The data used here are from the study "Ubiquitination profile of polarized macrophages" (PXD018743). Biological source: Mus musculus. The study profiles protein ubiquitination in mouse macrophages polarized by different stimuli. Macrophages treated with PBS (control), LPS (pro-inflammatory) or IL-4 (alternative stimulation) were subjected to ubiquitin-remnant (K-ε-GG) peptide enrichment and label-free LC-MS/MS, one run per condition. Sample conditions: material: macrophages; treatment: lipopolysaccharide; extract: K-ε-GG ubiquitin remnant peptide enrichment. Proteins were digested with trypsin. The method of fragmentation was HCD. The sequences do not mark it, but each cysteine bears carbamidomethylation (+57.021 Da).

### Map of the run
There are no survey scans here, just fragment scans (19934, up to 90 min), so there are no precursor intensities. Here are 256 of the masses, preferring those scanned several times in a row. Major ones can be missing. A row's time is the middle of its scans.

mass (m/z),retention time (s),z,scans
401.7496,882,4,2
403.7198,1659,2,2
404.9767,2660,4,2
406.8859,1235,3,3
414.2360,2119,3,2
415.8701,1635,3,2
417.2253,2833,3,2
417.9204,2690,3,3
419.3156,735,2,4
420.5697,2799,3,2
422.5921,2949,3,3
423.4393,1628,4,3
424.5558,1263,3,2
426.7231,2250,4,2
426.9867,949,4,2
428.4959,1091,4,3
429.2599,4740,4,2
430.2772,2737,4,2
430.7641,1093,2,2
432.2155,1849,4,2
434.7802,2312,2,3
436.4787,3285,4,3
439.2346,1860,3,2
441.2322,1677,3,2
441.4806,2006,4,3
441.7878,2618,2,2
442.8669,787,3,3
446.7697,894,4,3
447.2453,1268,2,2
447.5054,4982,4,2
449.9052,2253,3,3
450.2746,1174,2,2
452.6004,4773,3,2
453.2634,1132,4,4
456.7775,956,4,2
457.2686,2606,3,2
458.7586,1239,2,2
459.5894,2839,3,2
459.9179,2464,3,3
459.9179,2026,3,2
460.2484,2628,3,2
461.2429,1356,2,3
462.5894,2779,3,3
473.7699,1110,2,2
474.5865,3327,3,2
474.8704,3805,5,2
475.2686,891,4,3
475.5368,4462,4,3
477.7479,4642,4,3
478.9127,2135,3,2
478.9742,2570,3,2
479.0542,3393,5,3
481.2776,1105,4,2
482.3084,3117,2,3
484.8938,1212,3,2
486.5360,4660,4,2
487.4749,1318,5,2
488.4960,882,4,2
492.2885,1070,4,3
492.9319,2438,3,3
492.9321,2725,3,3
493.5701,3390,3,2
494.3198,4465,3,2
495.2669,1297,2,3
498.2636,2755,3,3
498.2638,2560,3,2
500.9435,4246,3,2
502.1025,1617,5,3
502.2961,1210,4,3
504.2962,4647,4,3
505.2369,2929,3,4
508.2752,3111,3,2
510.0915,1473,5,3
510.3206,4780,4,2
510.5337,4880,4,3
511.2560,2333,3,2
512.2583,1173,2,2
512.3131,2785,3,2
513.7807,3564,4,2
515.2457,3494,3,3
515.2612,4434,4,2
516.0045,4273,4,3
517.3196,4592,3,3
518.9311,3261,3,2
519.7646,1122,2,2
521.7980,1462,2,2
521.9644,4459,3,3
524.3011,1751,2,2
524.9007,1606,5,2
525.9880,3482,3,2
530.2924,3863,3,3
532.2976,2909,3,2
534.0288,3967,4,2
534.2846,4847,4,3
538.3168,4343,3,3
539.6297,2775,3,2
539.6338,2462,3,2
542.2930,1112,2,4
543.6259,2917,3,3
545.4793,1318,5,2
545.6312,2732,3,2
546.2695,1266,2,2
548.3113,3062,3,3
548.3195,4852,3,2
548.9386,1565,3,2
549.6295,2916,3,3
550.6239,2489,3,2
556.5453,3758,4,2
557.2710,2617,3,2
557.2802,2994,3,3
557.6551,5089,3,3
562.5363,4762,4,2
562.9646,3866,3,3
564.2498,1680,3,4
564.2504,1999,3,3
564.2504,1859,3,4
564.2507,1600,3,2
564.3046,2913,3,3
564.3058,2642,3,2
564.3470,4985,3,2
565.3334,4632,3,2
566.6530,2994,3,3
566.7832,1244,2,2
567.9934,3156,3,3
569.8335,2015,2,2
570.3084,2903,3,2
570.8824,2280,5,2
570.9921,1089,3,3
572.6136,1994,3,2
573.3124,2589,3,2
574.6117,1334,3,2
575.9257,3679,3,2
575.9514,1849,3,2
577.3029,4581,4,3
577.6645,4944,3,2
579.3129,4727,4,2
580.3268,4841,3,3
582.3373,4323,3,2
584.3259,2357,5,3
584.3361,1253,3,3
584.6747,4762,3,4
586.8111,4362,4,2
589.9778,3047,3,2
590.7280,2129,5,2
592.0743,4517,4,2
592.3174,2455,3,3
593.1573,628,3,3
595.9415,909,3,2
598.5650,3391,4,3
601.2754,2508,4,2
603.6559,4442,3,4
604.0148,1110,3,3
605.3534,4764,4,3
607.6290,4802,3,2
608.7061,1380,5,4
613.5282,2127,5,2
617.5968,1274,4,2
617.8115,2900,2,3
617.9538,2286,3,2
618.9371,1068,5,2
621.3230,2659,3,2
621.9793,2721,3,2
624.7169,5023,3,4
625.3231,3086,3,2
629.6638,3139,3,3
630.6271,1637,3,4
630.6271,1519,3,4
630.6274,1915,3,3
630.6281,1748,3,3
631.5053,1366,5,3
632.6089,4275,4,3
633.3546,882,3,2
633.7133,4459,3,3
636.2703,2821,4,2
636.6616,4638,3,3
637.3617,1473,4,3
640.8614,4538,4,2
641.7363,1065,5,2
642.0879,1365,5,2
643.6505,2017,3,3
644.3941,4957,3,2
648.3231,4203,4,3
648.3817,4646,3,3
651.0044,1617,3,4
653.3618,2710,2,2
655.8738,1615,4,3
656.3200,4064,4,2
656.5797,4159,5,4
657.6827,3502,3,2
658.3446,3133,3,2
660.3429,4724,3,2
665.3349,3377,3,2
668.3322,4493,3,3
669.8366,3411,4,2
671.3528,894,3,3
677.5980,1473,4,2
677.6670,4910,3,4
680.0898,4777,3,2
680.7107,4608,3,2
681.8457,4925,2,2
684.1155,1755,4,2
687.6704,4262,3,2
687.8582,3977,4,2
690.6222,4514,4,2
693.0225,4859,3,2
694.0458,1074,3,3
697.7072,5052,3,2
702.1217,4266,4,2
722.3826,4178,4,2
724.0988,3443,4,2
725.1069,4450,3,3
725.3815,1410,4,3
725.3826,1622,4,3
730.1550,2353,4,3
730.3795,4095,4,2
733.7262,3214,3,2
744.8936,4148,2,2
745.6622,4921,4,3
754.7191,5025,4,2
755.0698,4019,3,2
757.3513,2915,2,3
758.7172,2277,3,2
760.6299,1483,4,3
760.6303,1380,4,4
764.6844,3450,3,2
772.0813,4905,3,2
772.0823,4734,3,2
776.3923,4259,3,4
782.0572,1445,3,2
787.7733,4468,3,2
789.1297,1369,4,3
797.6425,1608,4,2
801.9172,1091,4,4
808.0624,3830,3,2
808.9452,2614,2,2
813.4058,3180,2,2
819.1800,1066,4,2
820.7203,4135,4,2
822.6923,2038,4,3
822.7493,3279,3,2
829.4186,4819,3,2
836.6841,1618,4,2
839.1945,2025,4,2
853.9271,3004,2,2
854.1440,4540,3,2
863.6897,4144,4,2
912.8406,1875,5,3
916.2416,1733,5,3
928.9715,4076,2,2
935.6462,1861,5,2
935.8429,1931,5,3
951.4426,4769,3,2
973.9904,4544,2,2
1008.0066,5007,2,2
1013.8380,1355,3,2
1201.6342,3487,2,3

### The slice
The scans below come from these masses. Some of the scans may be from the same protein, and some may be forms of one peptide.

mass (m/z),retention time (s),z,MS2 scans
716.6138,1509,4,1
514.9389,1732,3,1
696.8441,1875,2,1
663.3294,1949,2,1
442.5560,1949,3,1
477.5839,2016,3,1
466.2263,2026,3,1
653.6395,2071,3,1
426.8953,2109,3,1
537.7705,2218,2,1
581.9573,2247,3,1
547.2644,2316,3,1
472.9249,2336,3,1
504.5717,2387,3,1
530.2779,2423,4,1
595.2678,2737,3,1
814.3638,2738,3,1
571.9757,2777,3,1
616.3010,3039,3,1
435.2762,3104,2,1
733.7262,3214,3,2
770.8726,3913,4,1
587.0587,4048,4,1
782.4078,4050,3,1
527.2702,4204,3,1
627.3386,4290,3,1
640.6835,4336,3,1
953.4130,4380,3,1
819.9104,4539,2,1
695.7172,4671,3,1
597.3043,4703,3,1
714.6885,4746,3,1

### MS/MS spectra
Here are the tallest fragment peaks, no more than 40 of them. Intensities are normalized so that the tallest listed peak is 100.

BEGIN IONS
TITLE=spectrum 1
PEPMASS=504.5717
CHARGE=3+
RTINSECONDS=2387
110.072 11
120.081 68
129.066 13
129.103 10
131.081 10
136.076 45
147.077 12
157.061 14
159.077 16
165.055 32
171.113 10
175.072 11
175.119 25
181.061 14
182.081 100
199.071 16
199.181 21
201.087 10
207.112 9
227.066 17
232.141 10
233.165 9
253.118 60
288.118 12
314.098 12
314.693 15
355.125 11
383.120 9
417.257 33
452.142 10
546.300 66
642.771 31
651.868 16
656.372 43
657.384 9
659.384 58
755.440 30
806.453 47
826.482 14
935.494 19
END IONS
Annotation: immonium F = 120.08; y1 = 175.12; b2-H2O = 227.07; int. SAE = 288.12; b3-H2O = 314.10; y2 = 417.26; y3 = 546.30; y4 = 659.38; y5 = 806.45; y6 = 935.49
Putative peptide: EDSSSAEFLEK(+114.04)R
Probability correct: 99%
Runners-up: nothing close

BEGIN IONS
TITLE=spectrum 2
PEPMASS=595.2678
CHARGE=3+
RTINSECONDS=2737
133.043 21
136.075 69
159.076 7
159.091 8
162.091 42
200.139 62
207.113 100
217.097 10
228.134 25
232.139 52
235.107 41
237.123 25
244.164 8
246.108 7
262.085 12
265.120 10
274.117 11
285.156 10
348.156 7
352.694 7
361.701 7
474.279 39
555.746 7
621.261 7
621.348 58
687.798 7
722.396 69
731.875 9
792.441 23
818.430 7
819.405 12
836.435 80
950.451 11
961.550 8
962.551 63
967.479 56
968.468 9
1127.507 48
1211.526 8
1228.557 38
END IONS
Annotation: immonium C(cam) = 133.04; immonium Y = 136.08; int. GT = 159.08; a2 = 207.11; b2-H2O = 217.10; y2 = 232.14; b2 = 235.11; int. TY-CO = 237.12; int. SGT = 246.11; int. TC = 262.09; int. TY = 265.12; b3-H2O = 274.12; y5-H2O++ = 352.69; y5++ = 361.70; y3 = 474.28; y8-NH3++ = 555.75; y4 = 621.35; y10-NH3++ = 687.80; y5 = 722.40; y6-H2O = 818.43; y6-NH3 = 819.41; y6 = 836.44; y7-NH3 = 950.45; y7 = 967.48; y8 = 1127.51; y9-NH3 = 1211.53; y9 = 1228.56
Putative peptide: FSGTYTCMNTFK(+114.04)GR
Probability correct: 99%
Runners-up: nothing close

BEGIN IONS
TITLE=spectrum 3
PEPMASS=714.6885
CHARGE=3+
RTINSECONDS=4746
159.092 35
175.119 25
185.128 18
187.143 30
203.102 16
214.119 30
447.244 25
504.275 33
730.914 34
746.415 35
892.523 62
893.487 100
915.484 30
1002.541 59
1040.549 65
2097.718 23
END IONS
Annotation: immonium W = 159.09; y1 = 175.12; b2 = 214.12; y6++ = 447.24; y4 = 504.28; y5 = 746.42; y6 = 893.49; y7 = 1040.55
Putative peptide: VNTLETEEWFFK(+114.04)DITR
Probability correct: 90%
Runners-up: nothing close

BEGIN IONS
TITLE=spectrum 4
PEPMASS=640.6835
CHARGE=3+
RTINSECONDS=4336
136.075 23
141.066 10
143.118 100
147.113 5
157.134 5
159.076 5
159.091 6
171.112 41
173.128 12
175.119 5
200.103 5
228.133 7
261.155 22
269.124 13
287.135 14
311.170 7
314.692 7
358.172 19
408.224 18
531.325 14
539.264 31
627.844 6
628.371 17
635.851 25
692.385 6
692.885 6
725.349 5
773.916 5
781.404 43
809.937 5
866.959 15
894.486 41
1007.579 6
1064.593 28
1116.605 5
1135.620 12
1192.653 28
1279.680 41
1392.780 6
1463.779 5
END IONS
Annotation: int. GT-H2O = 141.07; a2 = 143.12; y1 = 147.11; int. GT = 159.08; b2 = 171.11; int. QA = 200.10; b3 = 228.13; y2 = 261.16; int. GTQ-H2O = 269.12; int. GTQ = 287.14; b4-H2O = 311.17; int. GTQA = 358.17; y3 = 408.22; y4 = 539.26; y5 = 781.40; y16-NH3++ = 866.96; y6 = 894.49; y7 = 1007.58; y8 = 1064.59; y9 = 1135.62; y10 = 1192.65; y11 = 1279.68; y12 = 1392.78
Putative peptide: AVGTQALSGAGLLK(+114.04)MFNK
Probability correct: 99%
Runners-up: nothing close

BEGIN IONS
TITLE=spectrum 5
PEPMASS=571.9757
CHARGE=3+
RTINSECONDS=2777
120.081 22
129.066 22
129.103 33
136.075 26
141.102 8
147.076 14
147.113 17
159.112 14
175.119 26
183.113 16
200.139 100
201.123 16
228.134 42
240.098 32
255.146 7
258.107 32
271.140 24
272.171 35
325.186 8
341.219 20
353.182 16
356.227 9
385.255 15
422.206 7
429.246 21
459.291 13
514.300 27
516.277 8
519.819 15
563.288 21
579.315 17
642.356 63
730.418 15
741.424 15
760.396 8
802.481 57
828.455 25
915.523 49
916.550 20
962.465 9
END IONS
Annotation: y1 = 175.12; b2-H2O = 240.10; y2-NH3 = 255.15; b2 = 258.11; y2 = 272.17; b3-H2O = 353.18; y3 = 385.26; int. SVK(+114.04) = 429.25; y4 = 514.30; int. SVK(+114.04)S = 516.28; y9++ = 579.32; y5 = 642.36; y6 = 741.42; y7 = 828.46
Putative peptide: EQISVK(+114.04)SSVQEIPR
Probability correct: 99%
Runners-up: nothing close

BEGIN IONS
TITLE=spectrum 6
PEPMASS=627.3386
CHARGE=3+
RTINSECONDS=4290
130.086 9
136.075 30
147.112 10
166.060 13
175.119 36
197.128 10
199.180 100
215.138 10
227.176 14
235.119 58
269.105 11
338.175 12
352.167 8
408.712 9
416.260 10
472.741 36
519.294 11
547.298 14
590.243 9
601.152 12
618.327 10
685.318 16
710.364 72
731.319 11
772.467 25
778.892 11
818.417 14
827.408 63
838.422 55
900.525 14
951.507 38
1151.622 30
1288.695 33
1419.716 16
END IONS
Annotation: immonium Y = 136.08; y1 = 175.12; a2 = 199.18; b2 = 227.18; int. PH = 235.12; int. HM = 269.11; b7++ = 408.71; y3 = 416.26; y4 = 547.30; y5 = 710.36; y12++ = 778.89; y13-H2O++ = 818.42; y6 = 838.42; y7 = 951.51; y9 = 1151.62; y11 = 1419.72
Putative peptide: LIPHMHSIIQYMLQR
Probability correct: 99%
Runners-up: nothing close

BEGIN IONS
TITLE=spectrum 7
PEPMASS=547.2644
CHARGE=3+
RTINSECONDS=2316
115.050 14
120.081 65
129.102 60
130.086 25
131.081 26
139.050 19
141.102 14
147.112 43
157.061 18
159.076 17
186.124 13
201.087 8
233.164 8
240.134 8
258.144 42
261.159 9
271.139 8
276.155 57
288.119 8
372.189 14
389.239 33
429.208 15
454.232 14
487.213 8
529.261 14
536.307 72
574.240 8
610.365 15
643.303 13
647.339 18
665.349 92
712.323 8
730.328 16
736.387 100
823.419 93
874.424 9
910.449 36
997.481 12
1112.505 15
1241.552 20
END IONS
Annotation: immonium F = 120.08; a2 = 129.10; y1-NH3 = 130.09; int. SA-CO = 131.08; y1 = 147.11; int. SA = 159.08; int. AE = 201.09; int. FL-CO = 233.16; y2-H2O = 258.14; int. FL = 261.16; y2 = 276.16; int. SAE = 288.12; int. K(+114.04)E = 372.19; y3 = 389.24; int. GK(+114.04)E = 429.21; int. K(+114.04)ED = 487.21; y4 = 536.31; b5 = 643.30; y5-H2O = 647.34; y5 = 665.35; b6-H2O = 712.32; b6 = 730.33; y6 = 736.39; y7 = 823.42; y8 = 910.45; y9 = 997.48; y10 = 1112.51; y11 = 1241.55
Putative peptide: VGK(+114.04)EDSSSAEFLEK
Probability correct: 99%
Runners-up: nothing close

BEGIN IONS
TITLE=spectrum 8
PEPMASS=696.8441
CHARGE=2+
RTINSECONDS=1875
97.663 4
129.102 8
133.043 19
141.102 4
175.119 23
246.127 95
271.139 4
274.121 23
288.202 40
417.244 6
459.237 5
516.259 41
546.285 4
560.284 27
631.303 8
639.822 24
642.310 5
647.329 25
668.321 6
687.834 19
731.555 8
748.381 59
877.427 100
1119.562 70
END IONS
Annotation: a1 = 133.04; y1 = 175.12; a2 = 246.13; b2 = 274.12; y2 = 288.20; y3 = 417.24; b3 = 516.26; y4 = 546.29; y8++ = 560.28; y5 = 647.33; parent-H2O++ = 687.83; y6 = 748.38; y7 = 877.43; y8 = 1119.56
Putative peptide: CLK(+114.04)ETTEEIR
Probability correct: 99%
Runners-up: nothing close

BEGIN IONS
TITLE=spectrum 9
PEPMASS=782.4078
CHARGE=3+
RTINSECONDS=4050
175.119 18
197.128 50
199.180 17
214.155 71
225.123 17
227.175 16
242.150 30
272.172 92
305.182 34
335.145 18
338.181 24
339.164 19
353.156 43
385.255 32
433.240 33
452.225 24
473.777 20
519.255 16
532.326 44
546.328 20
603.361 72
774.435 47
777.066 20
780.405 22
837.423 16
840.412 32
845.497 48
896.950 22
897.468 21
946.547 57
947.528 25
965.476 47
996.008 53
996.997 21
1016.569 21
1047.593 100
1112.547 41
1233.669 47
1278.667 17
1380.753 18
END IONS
Annotation: y1 = 175.12; y2 = 272.17; b3-H2O = 335.15; b3 = 353.16; y3 = 385.26; b4 = 452.23; y7++ = 473.78; y4 = 532.33; y5 = 603.36; b7 = 780.41; b8 = 837.42; y6 = 845.50; y7 = 946.55; b9 = 965.48; y8 = 1047.59; b10 = 1112.55; y9 = 1233.67; y10 = 1380.75
Putative peptide: SQHVNTLGQFWTTK(+114.04)AFLPR
Probability correct: 99%
Runners-up: nothing close

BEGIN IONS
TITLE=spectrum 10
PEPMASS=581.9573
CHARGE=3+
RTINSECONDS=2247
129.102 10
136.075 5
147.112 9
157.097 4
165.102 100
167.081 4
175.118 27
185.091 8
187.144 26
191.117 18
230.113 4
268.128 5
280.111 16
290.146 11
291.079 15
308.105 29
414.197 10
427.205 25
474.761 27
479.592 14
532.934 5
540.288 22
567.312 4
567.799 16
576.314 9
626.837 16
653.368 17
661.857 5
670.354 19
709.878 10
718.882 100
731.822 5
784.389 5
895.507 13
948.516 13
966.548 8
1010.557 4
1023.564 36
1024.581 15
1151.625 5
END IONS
Annotation: int. PS-CO = 157.10; int. PS-H2O = 167.08; y1 = 175.12; int. PS = 185.09; int. TQ = 230.11; a2 = 280.11; y2 = 290.15; b2 = 308.11; int. PSTQ = 414.20; y3 = 427.21; y12+++ = 479.59; y13+++ = 532.93; y4 = 540.29; y9-H2O++ = 567.31; y9-NH3++ = 567.80; y9++ = 576.31; y10++ = 626.84; y5 = 653.37; y11++ = 670.35; y12-H2O++ = 709.88; y12++ = 718.88; y6 = 895.51; y7 = 966.55; y8 = 1023.56; y9 = 1151.63
Putative peptide: FCPSTQGAK(+114.04)IIHDR
Probability correct: 99%
Runners-up: nothing close

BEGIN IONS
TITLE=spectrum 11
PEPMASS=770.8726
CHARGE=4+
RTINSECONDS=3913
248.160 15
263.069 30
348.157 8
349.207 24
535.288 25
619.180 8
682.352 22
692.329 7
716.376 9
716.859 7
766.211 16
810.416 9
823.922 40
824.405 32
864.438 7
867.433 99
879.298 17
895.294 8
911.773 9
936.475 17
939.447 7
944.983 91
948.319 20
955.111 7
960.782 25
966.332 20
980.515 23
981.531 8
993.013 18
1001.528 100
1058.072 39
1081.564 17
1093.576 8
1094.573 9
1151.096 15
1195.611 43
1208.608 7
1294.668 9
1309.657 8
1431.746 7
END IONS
Annotation: y2 = 248.16; int. M(+15.99)D = 263.07; b3 = 348.16; y3 = 349.21; y4 = 535.29; y5 = 682.35; y12++ = 716.38; y6 = 810.42; y14++ = 823.92; y7 = 867.43; b8 = 895.29; y23+++ = 911.77; y15-NH3++ = 936.48; y15++ = 944.98; b9-H2O = 948.32; y24+++ = 960.78; b9 = 966.33; y8 = 980.52; y16-NH3++ = 993.01; y16++ = 1001.53; y17++ = 1058.07; y9 = 1081.56; y18++ = 1093.58; y19++ = 1151.10; y10 = 1195.61; y20++ = 1208.61; y11 = 1294.67; y22++ = 1309.66; y12 = 1431.75
Putative peptide: SLM(+15.99)DSDDDALLK(+114.04)SQHVNTLGQFWTTK
Probability correct: 99%
Runners-up: nothing close

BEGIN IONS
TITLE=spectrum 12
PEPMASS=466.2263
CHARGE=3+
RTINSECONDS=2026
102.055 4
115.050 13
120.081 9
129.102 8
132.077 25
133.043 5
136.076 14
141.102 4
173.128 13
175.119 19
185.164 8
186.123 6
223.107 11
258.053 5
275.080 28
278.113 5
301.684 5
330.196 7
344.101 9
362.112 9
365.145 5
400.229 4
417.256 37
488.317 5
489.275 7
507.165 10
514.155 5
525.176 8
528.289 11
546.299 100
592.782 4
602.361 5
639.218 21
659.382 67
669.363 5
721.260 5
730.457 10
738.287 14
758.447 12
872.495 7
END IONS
Annotation: immonium E = 102.06; immonium C(cam) = 133.04; immonium Y = 136.08; y1 = 175.12; b2-NH3 = 258.05; b2 = 275.08; int. YN = 278.11; y4++ = 330.20; b3-H2O = 344.10; b3 = 362.11; int. SYN = 365.15; y2-NH3 = 400.23; y2 = 417.26; b4-H2O = 507.17; b4 = 525.18; y3-H2O = 528.29; y3 = 546.30; b5 = 639.22; y4 = 659.38; b6-NH3 = 721.26; b6 = 738.29; y5 = 758.45; y6 = 872.50
Putative peptide: NCSYNVIEK(+114.04)R
Probability correct: 99%
Runners-up: nothing close

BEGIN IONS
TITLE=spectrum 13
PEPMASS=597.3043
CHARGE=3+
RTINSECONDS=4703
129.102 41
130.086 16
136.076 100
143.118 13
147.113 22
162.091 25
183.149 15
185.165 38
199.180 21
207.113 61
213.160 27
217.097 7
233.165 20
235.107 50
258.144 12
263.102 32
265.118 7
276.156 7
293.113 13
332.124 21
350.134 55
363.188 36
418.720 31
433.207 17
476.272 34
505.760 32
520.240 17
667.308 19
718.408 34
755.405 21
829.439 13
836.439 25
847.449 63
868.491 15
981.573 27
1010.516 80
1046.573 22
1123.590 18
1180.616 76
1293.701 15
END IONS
Annotation: y1-H2O = 129.10; y1-NH3 = 130.09; immonium Y = 136.08; y1 = 147.11; a2 = 207.11; b2-H2O = 217.10; b2 = 235.11; y2-H2O = 258.14; int. DF = 263.10; int. YE-CO = 265.12; y2 = 276.16; int. YE = 293.11; b3-H2O = 332.12; b3 = 350.13; y3 = 363.19; int. DFLG = 433.21; y4 = 476.27; y7++ = 505.76; b6 = 667.31; y5 = 718.41; y6-H2O = 829.44; y6 = 847.45; y7 = 1010.52; y8 = 1123.59; y9 = 1180.62; y10 = 1293.70
Putative peptide: FSDFLGLYEK(+114.04)LSEK
Probability correct: 99%
Runners-up: nothing close

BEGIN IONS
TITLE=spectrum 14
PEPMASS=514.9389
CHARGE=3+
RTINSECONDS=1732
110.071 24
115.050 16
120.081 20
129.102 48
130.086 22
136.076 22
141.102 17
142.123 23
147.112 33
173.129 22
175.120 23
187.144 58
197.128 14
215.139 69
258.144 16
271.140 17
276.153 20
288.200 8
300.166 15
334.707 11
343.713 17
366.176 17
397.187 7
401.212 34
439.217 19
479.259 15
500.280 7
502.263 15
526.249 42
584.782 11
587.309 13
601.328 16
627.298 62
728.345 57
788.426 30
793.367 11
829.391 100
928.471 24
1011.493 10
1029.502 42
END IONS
Annotation: y1-H2O = 129.10; y1-NH3 = 130.09; immonium Y = 136.08; y1 = 147.11; a2 = 187.14; b2-H2O = 197.13; b2 = 215.14; y2-H2O = 258.14; y2 = 276.15; int. GK(+114.04) = 300.17; int. TGK(+114.04) = 401.21; y3 = 439.22; b9-H2O++ = 500.28; int. TGK(+114.04)T = 502.26; y4 = 526.25; y5 = 627.30; y6 = 728.35; y7 = 829.39; y9-H2O = 1011.49; y9 = 1029.50
Putative peptide: ITGK(+114.04)TVTTTSYEK
Probability correct: 99%
Runners-up: nothing close

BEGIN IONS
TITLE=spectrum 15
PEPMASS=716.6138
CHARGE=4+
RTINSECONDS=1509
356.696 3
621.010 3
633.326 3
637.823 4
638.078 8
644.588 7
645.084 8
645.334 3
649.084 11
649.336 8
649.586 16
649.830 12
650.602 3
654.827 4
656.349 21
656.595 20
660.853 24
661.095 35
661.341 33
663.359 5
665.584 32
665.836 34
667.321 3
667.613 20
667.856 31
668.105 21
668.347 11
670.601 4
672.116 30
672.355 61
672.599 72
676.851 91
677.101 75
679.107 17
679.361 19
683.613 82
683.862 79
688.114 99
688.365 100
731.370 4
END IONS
Annotation: none made
Putative peptide: unidentified

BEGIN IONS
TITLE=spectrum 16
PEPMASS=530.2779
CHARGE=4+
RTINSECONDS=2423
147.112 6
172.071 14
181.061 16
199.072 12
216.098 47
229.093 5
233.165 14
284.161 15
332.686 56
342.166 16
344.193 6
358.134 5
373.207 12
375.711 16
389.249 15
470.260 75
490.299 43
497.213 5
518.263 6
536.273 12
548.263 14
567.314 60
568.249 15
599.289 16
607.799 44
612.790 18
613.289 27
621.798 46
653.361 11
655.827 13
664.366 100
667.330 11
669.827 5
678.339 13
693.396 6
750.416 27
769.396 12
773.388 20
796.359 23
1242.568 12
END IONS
Annotation: y1 = 147.11; int. NG = 172.07; int. SQ = 216.10; y5++ = 284.16; y6++ = 332.69; y3 = 373.21; y4 = 470.26; int. PPPPE = 518.26; b9++ = 548.26; y5 = 567.31; b10-H2O++ = 612.79; b10-NH3++ = 613.29; b10++ = 621.80; y6 = 664.37; b11-NH3++ = 669.83; b11++ = 678.34
Putative peptide: LSEK(+114.04)HSQNGFIVPPPPEK
Probability correct: 90%
Runners-up: nothing close

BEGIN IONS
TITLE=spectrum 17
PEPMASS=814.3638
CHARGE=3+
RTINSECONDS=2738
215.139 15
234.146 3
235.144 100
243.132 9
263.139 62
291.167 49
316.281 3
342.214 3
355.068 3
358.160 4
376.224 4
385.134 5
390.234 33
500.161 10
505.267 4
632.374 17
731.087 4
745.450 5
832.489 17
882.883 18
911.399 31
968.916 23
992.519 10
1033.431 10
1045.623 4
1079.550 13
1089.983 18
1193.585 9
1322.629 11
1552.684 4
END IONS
Annotation: int. LE-CO = 215.14; y2 = 234.15; a2 = 235.14; int. LE = 243.13; b2 = 263.14; y3 = 291.17; int. K(+114.04)V = 342.21; int. LED = 358.16; b3 = 376.22; int. DGPD = 385.13; y4 = 390.23; b4 = 505.27; y5 = 632.37; y6 = 745.45; y7 = 832.49; y15++ = 882.88; y16++ = 911.40; y17++ = 968.92; y8 = 992.52; y18++ = 1033.43; y9 = 1079.55; y19++ = 1089.98; y10 = 1193.59; y11 = 1322.63; y13 = 1552.68
Putative peptide: YVLEDGPDDDENSCSLK(+114.04)VGSK
Probability correct: 99%
Runners-up: nothing close

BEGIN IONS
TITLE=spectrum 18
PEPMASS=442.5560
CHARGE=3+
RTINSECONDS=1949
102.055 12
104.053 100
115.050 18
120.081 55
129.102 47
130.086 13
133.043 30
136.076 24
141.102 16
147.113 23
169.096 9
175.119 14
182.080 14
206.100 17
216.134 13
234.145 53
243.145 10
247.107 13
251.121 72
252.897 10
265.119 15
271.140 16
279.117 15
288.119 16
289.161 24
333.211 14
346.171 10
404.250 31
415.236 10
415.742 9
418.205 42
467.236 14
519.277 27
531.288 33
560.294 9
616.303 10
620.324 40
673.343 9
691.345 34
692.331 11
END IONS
Annotation: immonium M = 104.05; immonium F = 120.08; y1-H2O = 129.10; y1-NH3 = 130.09; y1 = 147.11; y2-H2O = 216.13; y2 = 234.15; a2 = 251.12; b2 = 279.12; int. ATD = 288.12; y3 = 333.21; y4 = 404.25; y5 = 519.28; y6 = 620.32
Putative peptide: MFNK(+114.04)ATDAVSK
Probability correct: 99%
Runners-up: nothing close

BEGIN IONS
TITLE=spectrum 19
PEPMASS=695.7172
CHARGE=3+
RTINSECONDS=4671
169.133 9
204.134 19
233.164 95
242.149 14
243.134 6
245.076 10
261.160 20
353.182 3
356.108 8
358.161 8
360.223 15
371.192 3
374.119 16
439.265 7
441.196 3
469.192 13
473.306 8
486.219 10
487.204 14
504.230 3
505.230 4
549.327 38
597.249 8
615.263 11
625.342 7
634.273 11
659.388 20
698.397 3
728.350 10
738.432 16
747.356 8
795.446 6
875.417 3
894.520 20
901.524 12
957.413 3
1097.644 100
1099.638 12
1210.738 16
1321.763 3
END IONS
Annotation: y2 = 204.13; a2 = 233.16; int. LQ = 242.15; int. IE = 243.13; int. ED = 245.08; b2 = 261.16; int. ELQ-H2O = 353.18; int. EDE-H2O = 356.11; int. IED = 358.16; y4 = 360.22; int. ELQ = 371.19; int. EDE = 374.12; int. PVK(+114.04) = 439.27; y5 = 473.31; int. DELQ = 486.22; int. IEDE = 487.20; b4 = 505.23; y9++ = 549.33; int. PVK(+114.04)W = 625.34; b5 = 634.27; y6 = 659.39; int. PVK(+114.04)WI = 738.43; b6 = 747.36; int. PVK(+114.04)WIG = 795.45; b7 = 875.42; y7 = 901.52; y9 = 1097.64; y10 = 1210.74; y11-NH3 = 1321.76
Putative peptide: FIEDELQIPVK(+114.04)WIGVGK
Probability correct: 99%
Runners-up: nothing close

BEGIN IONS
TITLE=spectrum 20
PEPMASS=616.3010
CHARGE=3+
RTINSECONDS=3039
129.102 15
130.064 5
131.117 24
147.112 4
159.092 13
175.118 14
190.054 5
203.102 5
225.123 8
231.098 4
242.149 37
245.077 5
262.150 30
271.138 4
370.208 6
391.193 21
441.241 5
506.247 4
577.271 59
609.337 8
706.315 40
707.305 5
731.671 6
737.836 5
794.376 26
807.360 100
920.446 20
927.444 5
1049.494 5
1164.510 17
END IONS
Annotation: immonium W = 159.09; y1 = 175.12; int. TE-CO = 203.10; b2-NH3 = 225.12; int. TE = 231.10; b2 = 242.15; int. DE = 245.08; y2 = 262.15; b3 = 370.21; y3 = 391.19; b4 = 441.24; y4 = 577.27; y5 = 706.32; y12-H2O++ = 794.38; y6 = 807.36; y7 = 920.45; b7 = 927.44; y8 = 1049.49; y9 = 1164.51
Putative peptide: LQQAK(+114.04)DEITEWESR
Probability correct: 99%
Runners-up: nothing close

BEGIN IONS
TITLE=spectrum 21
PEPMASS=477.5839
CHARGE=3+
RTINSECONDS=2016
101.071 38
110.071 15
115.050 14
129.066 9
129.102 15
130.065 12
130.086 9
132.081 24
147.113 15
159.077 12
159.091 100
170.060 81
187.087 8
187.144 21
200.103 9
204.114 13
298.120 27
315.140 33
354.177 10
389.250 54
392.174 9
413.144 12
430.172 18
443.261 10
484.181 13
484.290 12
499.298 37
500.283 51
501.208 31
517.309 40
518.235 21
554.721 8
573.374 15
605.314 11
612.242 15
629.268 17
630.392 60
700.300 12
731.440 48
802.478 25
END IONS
Annotation: immonium Q = 101.07; y1-H2O = 129.10; y1-NH3 = 130.09; y1 = 147.11; immonium W = 159.09; int. AQ = 200.10; b2-NH3 = 298.12; y2 = 389.25; b3-NH3 = 413.14; b3 = 430.17; b4-NH3 = 484.18; int. LQK(+114.04) = 484.29; y3-H2O = 499.30; y3-NH3 = 500.28; b4 = 501.21; y3 = 517.31; b5-NH3 = 612.24; b5 = 629.27; y4 = 630.39; b6 = 700.30; y5 = 731.44; y6 = 802.48
Putative peptide: WQDAQATLQK(+114.04)K
Probability correct: 99%
Runners-up: nothing close

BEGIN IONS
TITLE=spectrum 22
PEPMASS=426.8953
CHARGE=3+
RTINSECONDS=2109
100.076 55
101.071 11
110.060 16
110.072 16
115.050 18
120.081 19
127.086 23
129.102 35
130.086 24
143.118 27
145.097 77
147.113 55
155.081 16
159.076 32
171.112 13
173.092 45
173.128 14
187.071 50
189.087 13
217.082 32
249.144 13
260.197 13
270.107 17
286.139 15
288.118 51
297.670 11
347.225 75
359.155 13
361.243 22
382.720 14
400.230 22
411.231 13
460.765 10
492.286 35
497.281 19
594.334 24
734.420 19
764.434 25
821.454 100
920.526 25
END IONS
Annotation: y1-H2O = 129.10; y1-NH3 = 130.09; int. AV-CO = 143.12; a2 = 145.10; y1 = 147.11; b2-H2O = 155.08; int. DA-CO = 159.08; int. AV = 171.11; b2 = 173.09; int. DA = 187.07; int. TD-CO = 189.09; int. TD = 217.08; y2 = 260.20; b3-H2O = 270.11; int. DAV = 286.14; b3 = 288.12; b4 = 359.16; y3 = 361.24; y6++ = 411.23; y7++ = 460.77; y4 = 492.29; y5 = 734.42; y6 = 821.45; y7 = 920.53
Putative peptide: ATDAVSK(+114.04)MTIK
Probability correct: 99%
Runners-up: nothing close

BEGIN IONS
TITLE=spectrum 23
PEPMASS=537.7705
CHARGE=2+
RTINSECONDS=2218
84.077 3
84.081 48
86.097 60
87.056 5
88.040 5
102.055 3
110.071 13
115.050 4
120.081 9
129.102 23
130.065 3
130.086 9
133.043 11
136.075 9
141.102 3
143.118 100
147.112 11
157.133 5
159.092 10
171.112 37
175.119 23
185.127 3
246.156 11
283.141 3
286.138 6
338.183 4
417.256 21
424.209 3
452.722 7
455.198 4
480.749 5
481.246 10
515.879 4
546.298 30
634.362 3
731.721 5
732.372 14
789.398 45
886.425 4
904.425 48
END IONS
Annotation: immonium L/I = 86.10; immonium D = 88.04; immonium E = 102.06; a2 = 143.12; immonium W = 159.09; b2 = 171.11; y1 = 175.12; b3 = 286.14; y2 = 417.26; y3 = 546.30; y4 = 732.37; y5 = 789.40; y6 = 904.43
Putative peptide: GLDGWEK(+114.04)R
Probability correct: 99%
Runners-up: nothing close

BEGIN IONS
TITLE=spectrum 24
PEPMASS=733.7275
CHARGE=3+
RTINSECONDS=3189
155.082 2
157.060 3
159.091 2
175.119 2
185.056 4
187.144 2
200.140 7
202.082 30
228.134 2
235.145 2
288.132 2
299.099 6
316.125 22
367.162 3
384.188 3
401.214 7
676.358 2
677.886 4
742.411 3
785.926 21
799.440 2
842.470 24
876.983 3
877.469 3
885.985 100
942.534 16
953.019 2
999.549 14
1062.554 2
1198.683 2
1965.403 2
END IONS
Annotation: y1 = 175.12; b2-NH3 = 185.06; int. NI-CO = 200.14; b2 = 202.08; int. NI = 228.13; a3 = 288.13; b3-NH3 = 299.10; b3 = 316.13; y4 = 676.36; y10++ = 677.89; y11++ = 742.41; y12++ = 785.93; y13++ = 842.47; y14-H2O++ = 876.98; y14-NH3++ = 877.47; y14++ = 885.99; y15++ = 942.53; y16++ = 999.55
Putative peptide: SNNISISERPVNVLQK(+114.04)MR
Probability correct: 99%
Runners-up: nothing close

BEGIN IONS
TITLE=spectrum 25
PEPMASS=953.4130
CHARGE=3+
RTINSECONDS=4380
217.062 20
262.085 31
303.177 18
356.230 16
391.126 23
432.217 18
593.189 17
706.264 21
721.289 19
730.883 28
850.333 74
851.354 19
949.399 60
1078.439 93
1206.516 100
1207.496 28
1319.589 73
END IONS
Annotation: b2 = 262.09; y2 = 303.18; int. K(+114.04)L = 356.23; b3 = 391.13; y3 = 432.22; b5 = 593.19; b6 = 706.26; y5 = 721.29; y6 = 850.33; y7 = 949.40; y8 = 1078.44; y9 = 1206.52; y10 = 1319.59
Putative peptide: M(+15.99)NESDIWFEEK(+114.04)LQEVECEEQR
Probability correct: 99%
Runners-up: nothing close

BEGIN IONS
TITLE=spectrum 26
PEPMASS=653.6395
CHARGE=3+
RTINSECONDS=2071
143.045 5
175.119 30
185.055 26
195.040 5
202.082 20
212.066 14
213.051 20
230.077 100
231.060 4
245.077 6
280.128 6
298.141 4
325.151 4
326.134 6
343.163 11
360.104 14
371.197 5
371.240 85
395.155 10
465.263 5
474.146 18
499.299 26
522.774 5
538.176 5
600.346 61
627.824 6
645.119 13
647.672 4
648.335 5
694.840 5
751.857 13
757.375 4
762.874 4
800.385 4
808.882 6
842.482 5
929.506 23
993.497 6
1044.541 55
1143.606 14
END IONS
Annotation: y1 = 175.12; a2 = 202.08; b2-H2O = 212.07; b2-NH3 = 213.05; b2 = 230.08; int. DD = 231.06; int. DE = 245.08; b3-H2O = 325.15; b3-NH3 = 326.13; b3 = 343.16; int. DDE = 360.10; y3 = 371.24; y7++ = 465.26; int. NDDE = 474.15; y4 = 499.30; y8++ = 522.77; y5 = 600.35; y10-H2O++ = 627.82; y12++ = 751.86; y13++ = 808.88; y6 = 842.48; y7 = 929.51; y8 = 1044.54; y9 = 1143.61
Putative peptide: DNLNDDEVDSK(+114.04)TQPVR
Probability correct: 99%
Runners-up: nothing close

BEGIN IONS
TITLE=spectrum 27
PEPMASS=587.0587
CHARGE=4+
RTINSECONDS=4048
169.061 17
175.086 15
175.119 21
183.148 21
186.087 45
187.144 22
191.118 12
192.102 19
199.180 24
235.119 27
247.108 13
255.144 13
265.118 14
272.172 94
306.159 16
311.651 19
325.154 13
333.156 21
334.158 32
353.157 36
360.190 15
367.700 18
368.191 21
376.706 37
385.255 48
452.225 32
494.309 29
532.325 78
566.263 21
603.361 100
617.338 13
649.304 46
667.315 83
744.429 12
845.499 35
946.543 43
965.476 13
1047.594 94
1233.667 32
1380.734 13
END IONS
Same neutral mass as scan 9, at another charge and at about the same time. Shared peaks include scan 9's y3, y4, y5, y6, y7, y8, y9 and y10.
Annotation: y1 = 175.12; int. GQ = 186.09; y2-NH3 = 255.14; y2 = 272.17; b6-H2O++ = 325.15; int. GQF = 333.16; b6++ = 334.16; b3 = 353.16; y3 = 385.26; b4 = 452.23; y4 = 532.33; b5 = 566.26; y5 = 603.36; y9++ = 617.34; b6-H2O = 649.30; b6 = 667.32; y6 = 845.50; y7 = 946.54; b9 = 965.48; y8 = 1047.59; y9 = 1233.67; y10 = 1380.73
Putative peptide: SQHVNTLGQFWTTK(+114.04)AFLPR
Probability correct: 99%
Runners-up: nothing close

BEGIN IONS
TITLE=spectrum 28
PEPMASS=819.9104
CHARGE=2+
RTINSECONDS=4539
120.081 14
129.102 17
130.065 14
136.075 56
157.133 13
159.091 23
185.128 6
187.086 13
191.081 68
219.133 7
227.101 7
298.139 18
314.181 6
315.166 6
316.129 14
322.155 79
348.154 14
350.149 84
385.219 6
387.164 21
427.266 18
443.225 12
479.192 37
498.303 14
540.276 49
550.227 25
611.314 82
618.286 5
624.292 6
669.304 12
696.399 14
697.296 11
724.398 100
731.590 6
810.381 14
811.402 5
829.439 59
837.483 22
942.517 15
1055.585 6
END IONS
Annotation: immonium F = 120.08; immonium Y = 136.08; int. AI-CO = 157.13; immonium W = 159.09; int. AI = 185.13; y2 = 219.13; int. PE = 227.10; int. PEA = 298.14; int. AK(+114.04) = 314.18; int. WE = 316.13; a2 = 322.16; int. EAF = 348.15; b2 = 350.15; int. AK(+114.04)A = 385.22; int. WEA = 387.16; int. K(+114.04)AI = 427.27; int. EAK(+114.04) = 443.23; b3 = 479.19; int. AK(+114.04)AI = 498.30; int. PEAK(+114.04) = 540.28; b4 = 550.23; int. PEAK(+114.04)A = 611.31; a5 = 669.30; b5 = 697.30; int. PEAK(+114.04)AI = 724.40; b6 = 810.38; parent-NH3++ = 811.40; y7 = 829.44; y8 = 942.52
Putative peptide: YWEAFLPEAK(+114.04)AIS
Probability correct: 99%
Runners-up: nothing close

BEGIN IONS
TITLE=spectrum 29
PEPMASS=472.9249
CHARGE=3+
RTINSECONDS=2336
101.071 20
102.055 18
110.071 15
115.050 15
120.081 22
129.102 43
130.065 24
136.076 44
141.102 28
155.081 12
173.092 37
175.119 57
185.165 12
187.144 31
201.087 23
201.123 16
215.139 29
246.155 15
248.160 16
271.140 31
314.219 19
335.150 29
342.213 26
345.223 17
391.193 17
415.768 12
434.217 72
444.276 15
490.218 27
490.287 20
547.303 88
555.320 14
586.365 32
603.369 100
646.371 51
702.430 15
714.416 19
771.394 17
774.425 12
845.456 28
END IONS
Annotation: immonium Q = 101.07; y1 = 175.12; a2 = 187.14; b2 = 215.14; y2 = 335.15; y3 = 434.22; y4 = 547.30; y5 = 646.37; b6 = 771.39; y6 = 774.43; y7 = 845.46
Putative peptide: LTDK(+114.04)AQVLVCR
Probability correct: 99%
Runners-up: nothing close

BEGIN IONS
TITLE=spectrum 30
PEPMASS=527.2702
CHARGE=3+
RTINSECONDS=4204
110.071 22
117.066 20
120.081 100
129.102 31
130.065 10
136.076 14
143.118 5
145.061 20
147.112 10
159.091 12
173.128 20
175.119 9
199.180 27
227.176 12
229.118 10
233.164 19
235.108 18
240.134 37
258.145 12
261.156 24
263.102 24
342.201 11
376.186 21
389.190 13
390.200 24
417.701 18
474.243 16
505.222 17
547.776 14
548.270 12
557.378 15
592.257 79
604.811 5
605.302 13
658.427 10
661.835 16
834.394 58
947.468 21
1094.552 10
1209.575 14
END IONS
Annotation: a2 = 117.07; immonium F = 120.08; y1-H2O = 129.10; b2 = 145.06; y1 = 147.11; int. LL-CO = 199.18; int. LL = 227.18; int. LD = 229.12; int. DF-CO = 235.11; b3-H2O = 240.13; b3 = 258.15; y3 = 261.16; int. DF = 263.10; int. LLD = 342.20; int. LDF = 376.19; y4 = 390.20; y7++ = 417.70; y8++ = 474.24; y5 = 505.22; y9++ = 547.78; y6 = 592.26; y11++ = 661.84; y7 = 834.39; y9 = 1094.55; y10 = 1209.58
Putative peptide: GSLLDFLK(+114.04)SDEGGK
Probability correct: 99%
Runners-up: nothing close

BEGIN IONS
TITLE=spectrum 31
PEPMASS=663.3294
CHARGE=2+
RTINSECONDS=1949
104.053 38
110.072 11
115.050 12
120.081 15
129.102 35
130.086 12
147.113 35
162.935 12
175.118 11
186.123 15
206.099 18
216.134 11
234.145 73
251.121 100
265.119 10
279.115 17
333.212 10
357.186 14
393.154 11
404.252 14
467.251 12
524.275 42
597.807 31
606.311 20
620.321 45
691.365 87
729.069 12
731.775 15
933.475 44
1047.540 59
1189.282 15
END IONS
The same neutral mass as scan 18, in a different charge state and at about the same time. The peaks in common include scan 18's b2, y1, y2, y3, y4 and y6.
Annotation: immonium M = 104.05; immonium F = 120.08; y1-H2O = 129.10; y1-NH3 = 130.09; y1 = 147.11; y2-H2O = 216.13; y2 = 234.15; a2 = 251.12; b2 = 279.12; y3 = 333.21; int. NK(+114.04) = 357.19; b3 = 393.15; y4 = 404.25; y8++ = 467.25; y9++ = 524.28; y10++ = 597.81; y6 = 620.32; y7 = 691.37; y9 = 1047.54
Putative peptide: MFNK(+114.04)ATDAVSK
Probability correct: 99%
Runners-up: nothing close

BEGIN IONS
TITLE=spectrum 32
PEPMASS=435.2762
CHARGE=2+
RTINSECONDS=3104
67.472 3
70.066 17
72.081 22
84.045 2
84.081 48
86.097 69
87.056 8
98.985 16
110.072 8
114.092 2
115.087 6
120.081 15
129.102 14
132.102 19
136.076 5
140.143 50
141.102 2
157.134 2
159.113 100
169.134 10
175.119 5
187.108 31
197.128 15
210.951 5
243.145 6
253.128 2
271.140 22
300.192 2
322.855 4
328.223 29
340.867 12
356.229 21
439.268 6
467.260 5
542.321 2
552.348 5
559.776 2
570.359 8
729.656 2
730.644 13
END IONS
Annotation: immonium P = 70.07; immonium V = 72.08; immonium L/I = 86.10; y1-H2O = 114.09; y1 = 132.10; a2 = 159.11; int. PV-CO = 169.13; b2 = 187.11; int. PV = 197.13; b3 = 300.19; y3 = 328.22; int. LK(+114.04) = 356.23; int. K(+114.04)PV = 439.27; y4-H2O = 552.35; y4 = 570.36
Putative peptide: SVLK(+114.04)PVL
Probability correct: 95%
Runners-up: nothing close

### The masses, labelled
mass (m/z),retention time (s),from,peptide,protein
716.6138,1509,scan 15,unassigned,-
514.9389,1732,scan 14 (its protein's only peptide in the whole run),ITGK(+114.04)TVTTTSYEK,Nfatc2 (rests on one peptide)
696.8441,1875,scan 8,CLK(+114.04)ETTEEIR,Dhrs3
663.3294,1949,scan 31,MFNK(+114.04)ATDAVSK,Snx1
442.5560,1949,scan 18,MFNK(+114.04)ATDAVSK,Snx1
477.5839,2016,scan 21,WQDAQATLQK(+114.04)K,Snx1
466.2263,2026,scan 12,NCSYNVIEK(+114.04)R,Fbxo30
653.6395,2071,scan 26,DNLNDDEVDSK(+114.04)TQPVR,Lyn
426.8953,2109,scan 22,ATDAVSK(+114.04)MTIK,Snx1
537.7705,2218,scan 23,GLDGWEK(+114.04)R,Adss2
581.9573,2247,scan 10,FCPSTQGAK(+114.04)IIHDR,Fbxo30
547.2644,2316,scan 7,VGK(+114.04)EDSSSAEFLEK,Snx1
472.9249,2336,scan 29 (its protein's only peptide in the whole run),LTDK(+114.04)AQVLVCR,Xpo6 (rests on one peptide)
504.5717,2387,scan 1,EDSSSAEFLEK(+114.04)R,Snx1
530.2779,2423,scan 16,LSEK(+114.04)HSQNGFIVPPPPEK,Snx1
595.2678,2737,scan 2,FSGTYTCMNTFK(+114.04)GR,Dhrs3
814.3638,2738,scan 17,YVLEDGPDDDENSCSLK(+114.04)VGSK,Tbce
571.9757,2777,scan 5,EQISVK(+114.04)SSVQEIPR,Fbxo30
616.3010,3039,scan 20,LQQAK(+114.04)DEITEWESR,Snx1
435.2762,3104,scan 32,SVLK(+114.04)PVL,Fbxo30
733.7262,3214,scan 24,SNNISISERPVNVLQK(+114.04)MR,Tbce
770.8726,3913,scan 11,SLM(+15.99)DSDDDALLK(+114.04)SQHVNTLGQFWTTK,Dhrs3
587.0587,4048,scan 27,SQHVNTLGQFWTTK(+114.04)AFLPR,Dhrs3
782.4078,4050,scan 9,SQHVNTLGQFWTTK(+114.04)AFLPR,Dhrs3
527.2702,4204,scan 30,GSLLDFLK(+114.04)SDEGGK,Lyn
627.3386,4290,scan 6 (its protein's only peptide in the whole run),LIPHMHSIIQYMLQR,Tnpo2 (rests on one peptide)
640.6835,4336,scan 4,AVGTQALSGAGLLK(+114.04)MFNK,Snx1
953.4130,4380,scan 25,M(+15.99)NESDIWFEEK(+114.04)LQEVECEEQR,Snx1
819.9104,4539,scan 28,YWEAFLPEAK(+114.04)AIS,Snx1
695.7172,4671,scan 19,FIEDELQIPVK(+114.04)WIGVGK,Adss2
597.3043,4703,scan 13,FSDFLGLYEK(+114.04)LSEK,Snx1
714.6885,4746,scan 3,VNTLETEEWFFK(+114.04)DITR,Lyn

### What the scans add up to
- Scans 1, 4, 7, 13, 16, 18, 20, 21, 22, 25, 28 and 31: 11 peptides of Sorting nexin-1 (Snx1, Q9WV80). These scans cover residues 187-214, 224-238, 273-322, 420-430, 446-459 and 510-522 of its 522 residues.
- Scans 2, 8, 9, 11 and 27: 4 peptides of Short-chain dehydrogenase/reductase 3 (Dhrs3, O88876). These scans cover residues 75-84, 131-161 and 288-301 of its 302 residues.
- Scans 3, 26 and 30: 3 peptides of Tyrosine-protein kinase Lyn (Lyn, P25911). These scans cover residues 10-25, 121-136 and 325-338 of its 512 residues.
- Scans 5, 10, 12 and 32: 4 peptides of F-box only protein 30 (Fbxo30, Q8BJL1). These scans cover residues 155-168, 570-583, 707-716 and 740-746 of its 746 residues.
- Scans 17 and 24: 2 peptides of Tubulin-specific chaperone E (Tbce, Q8CIV8). These scans cover residues 89-109 and 239-256 of its 524 residues.
- Scans 19 and 23: 2 peptides of Adenylosuccinate synthetase isozyme 2 (Adss2, P46664). These scans cover residues 119-126 and 431-447 of its 456 residues.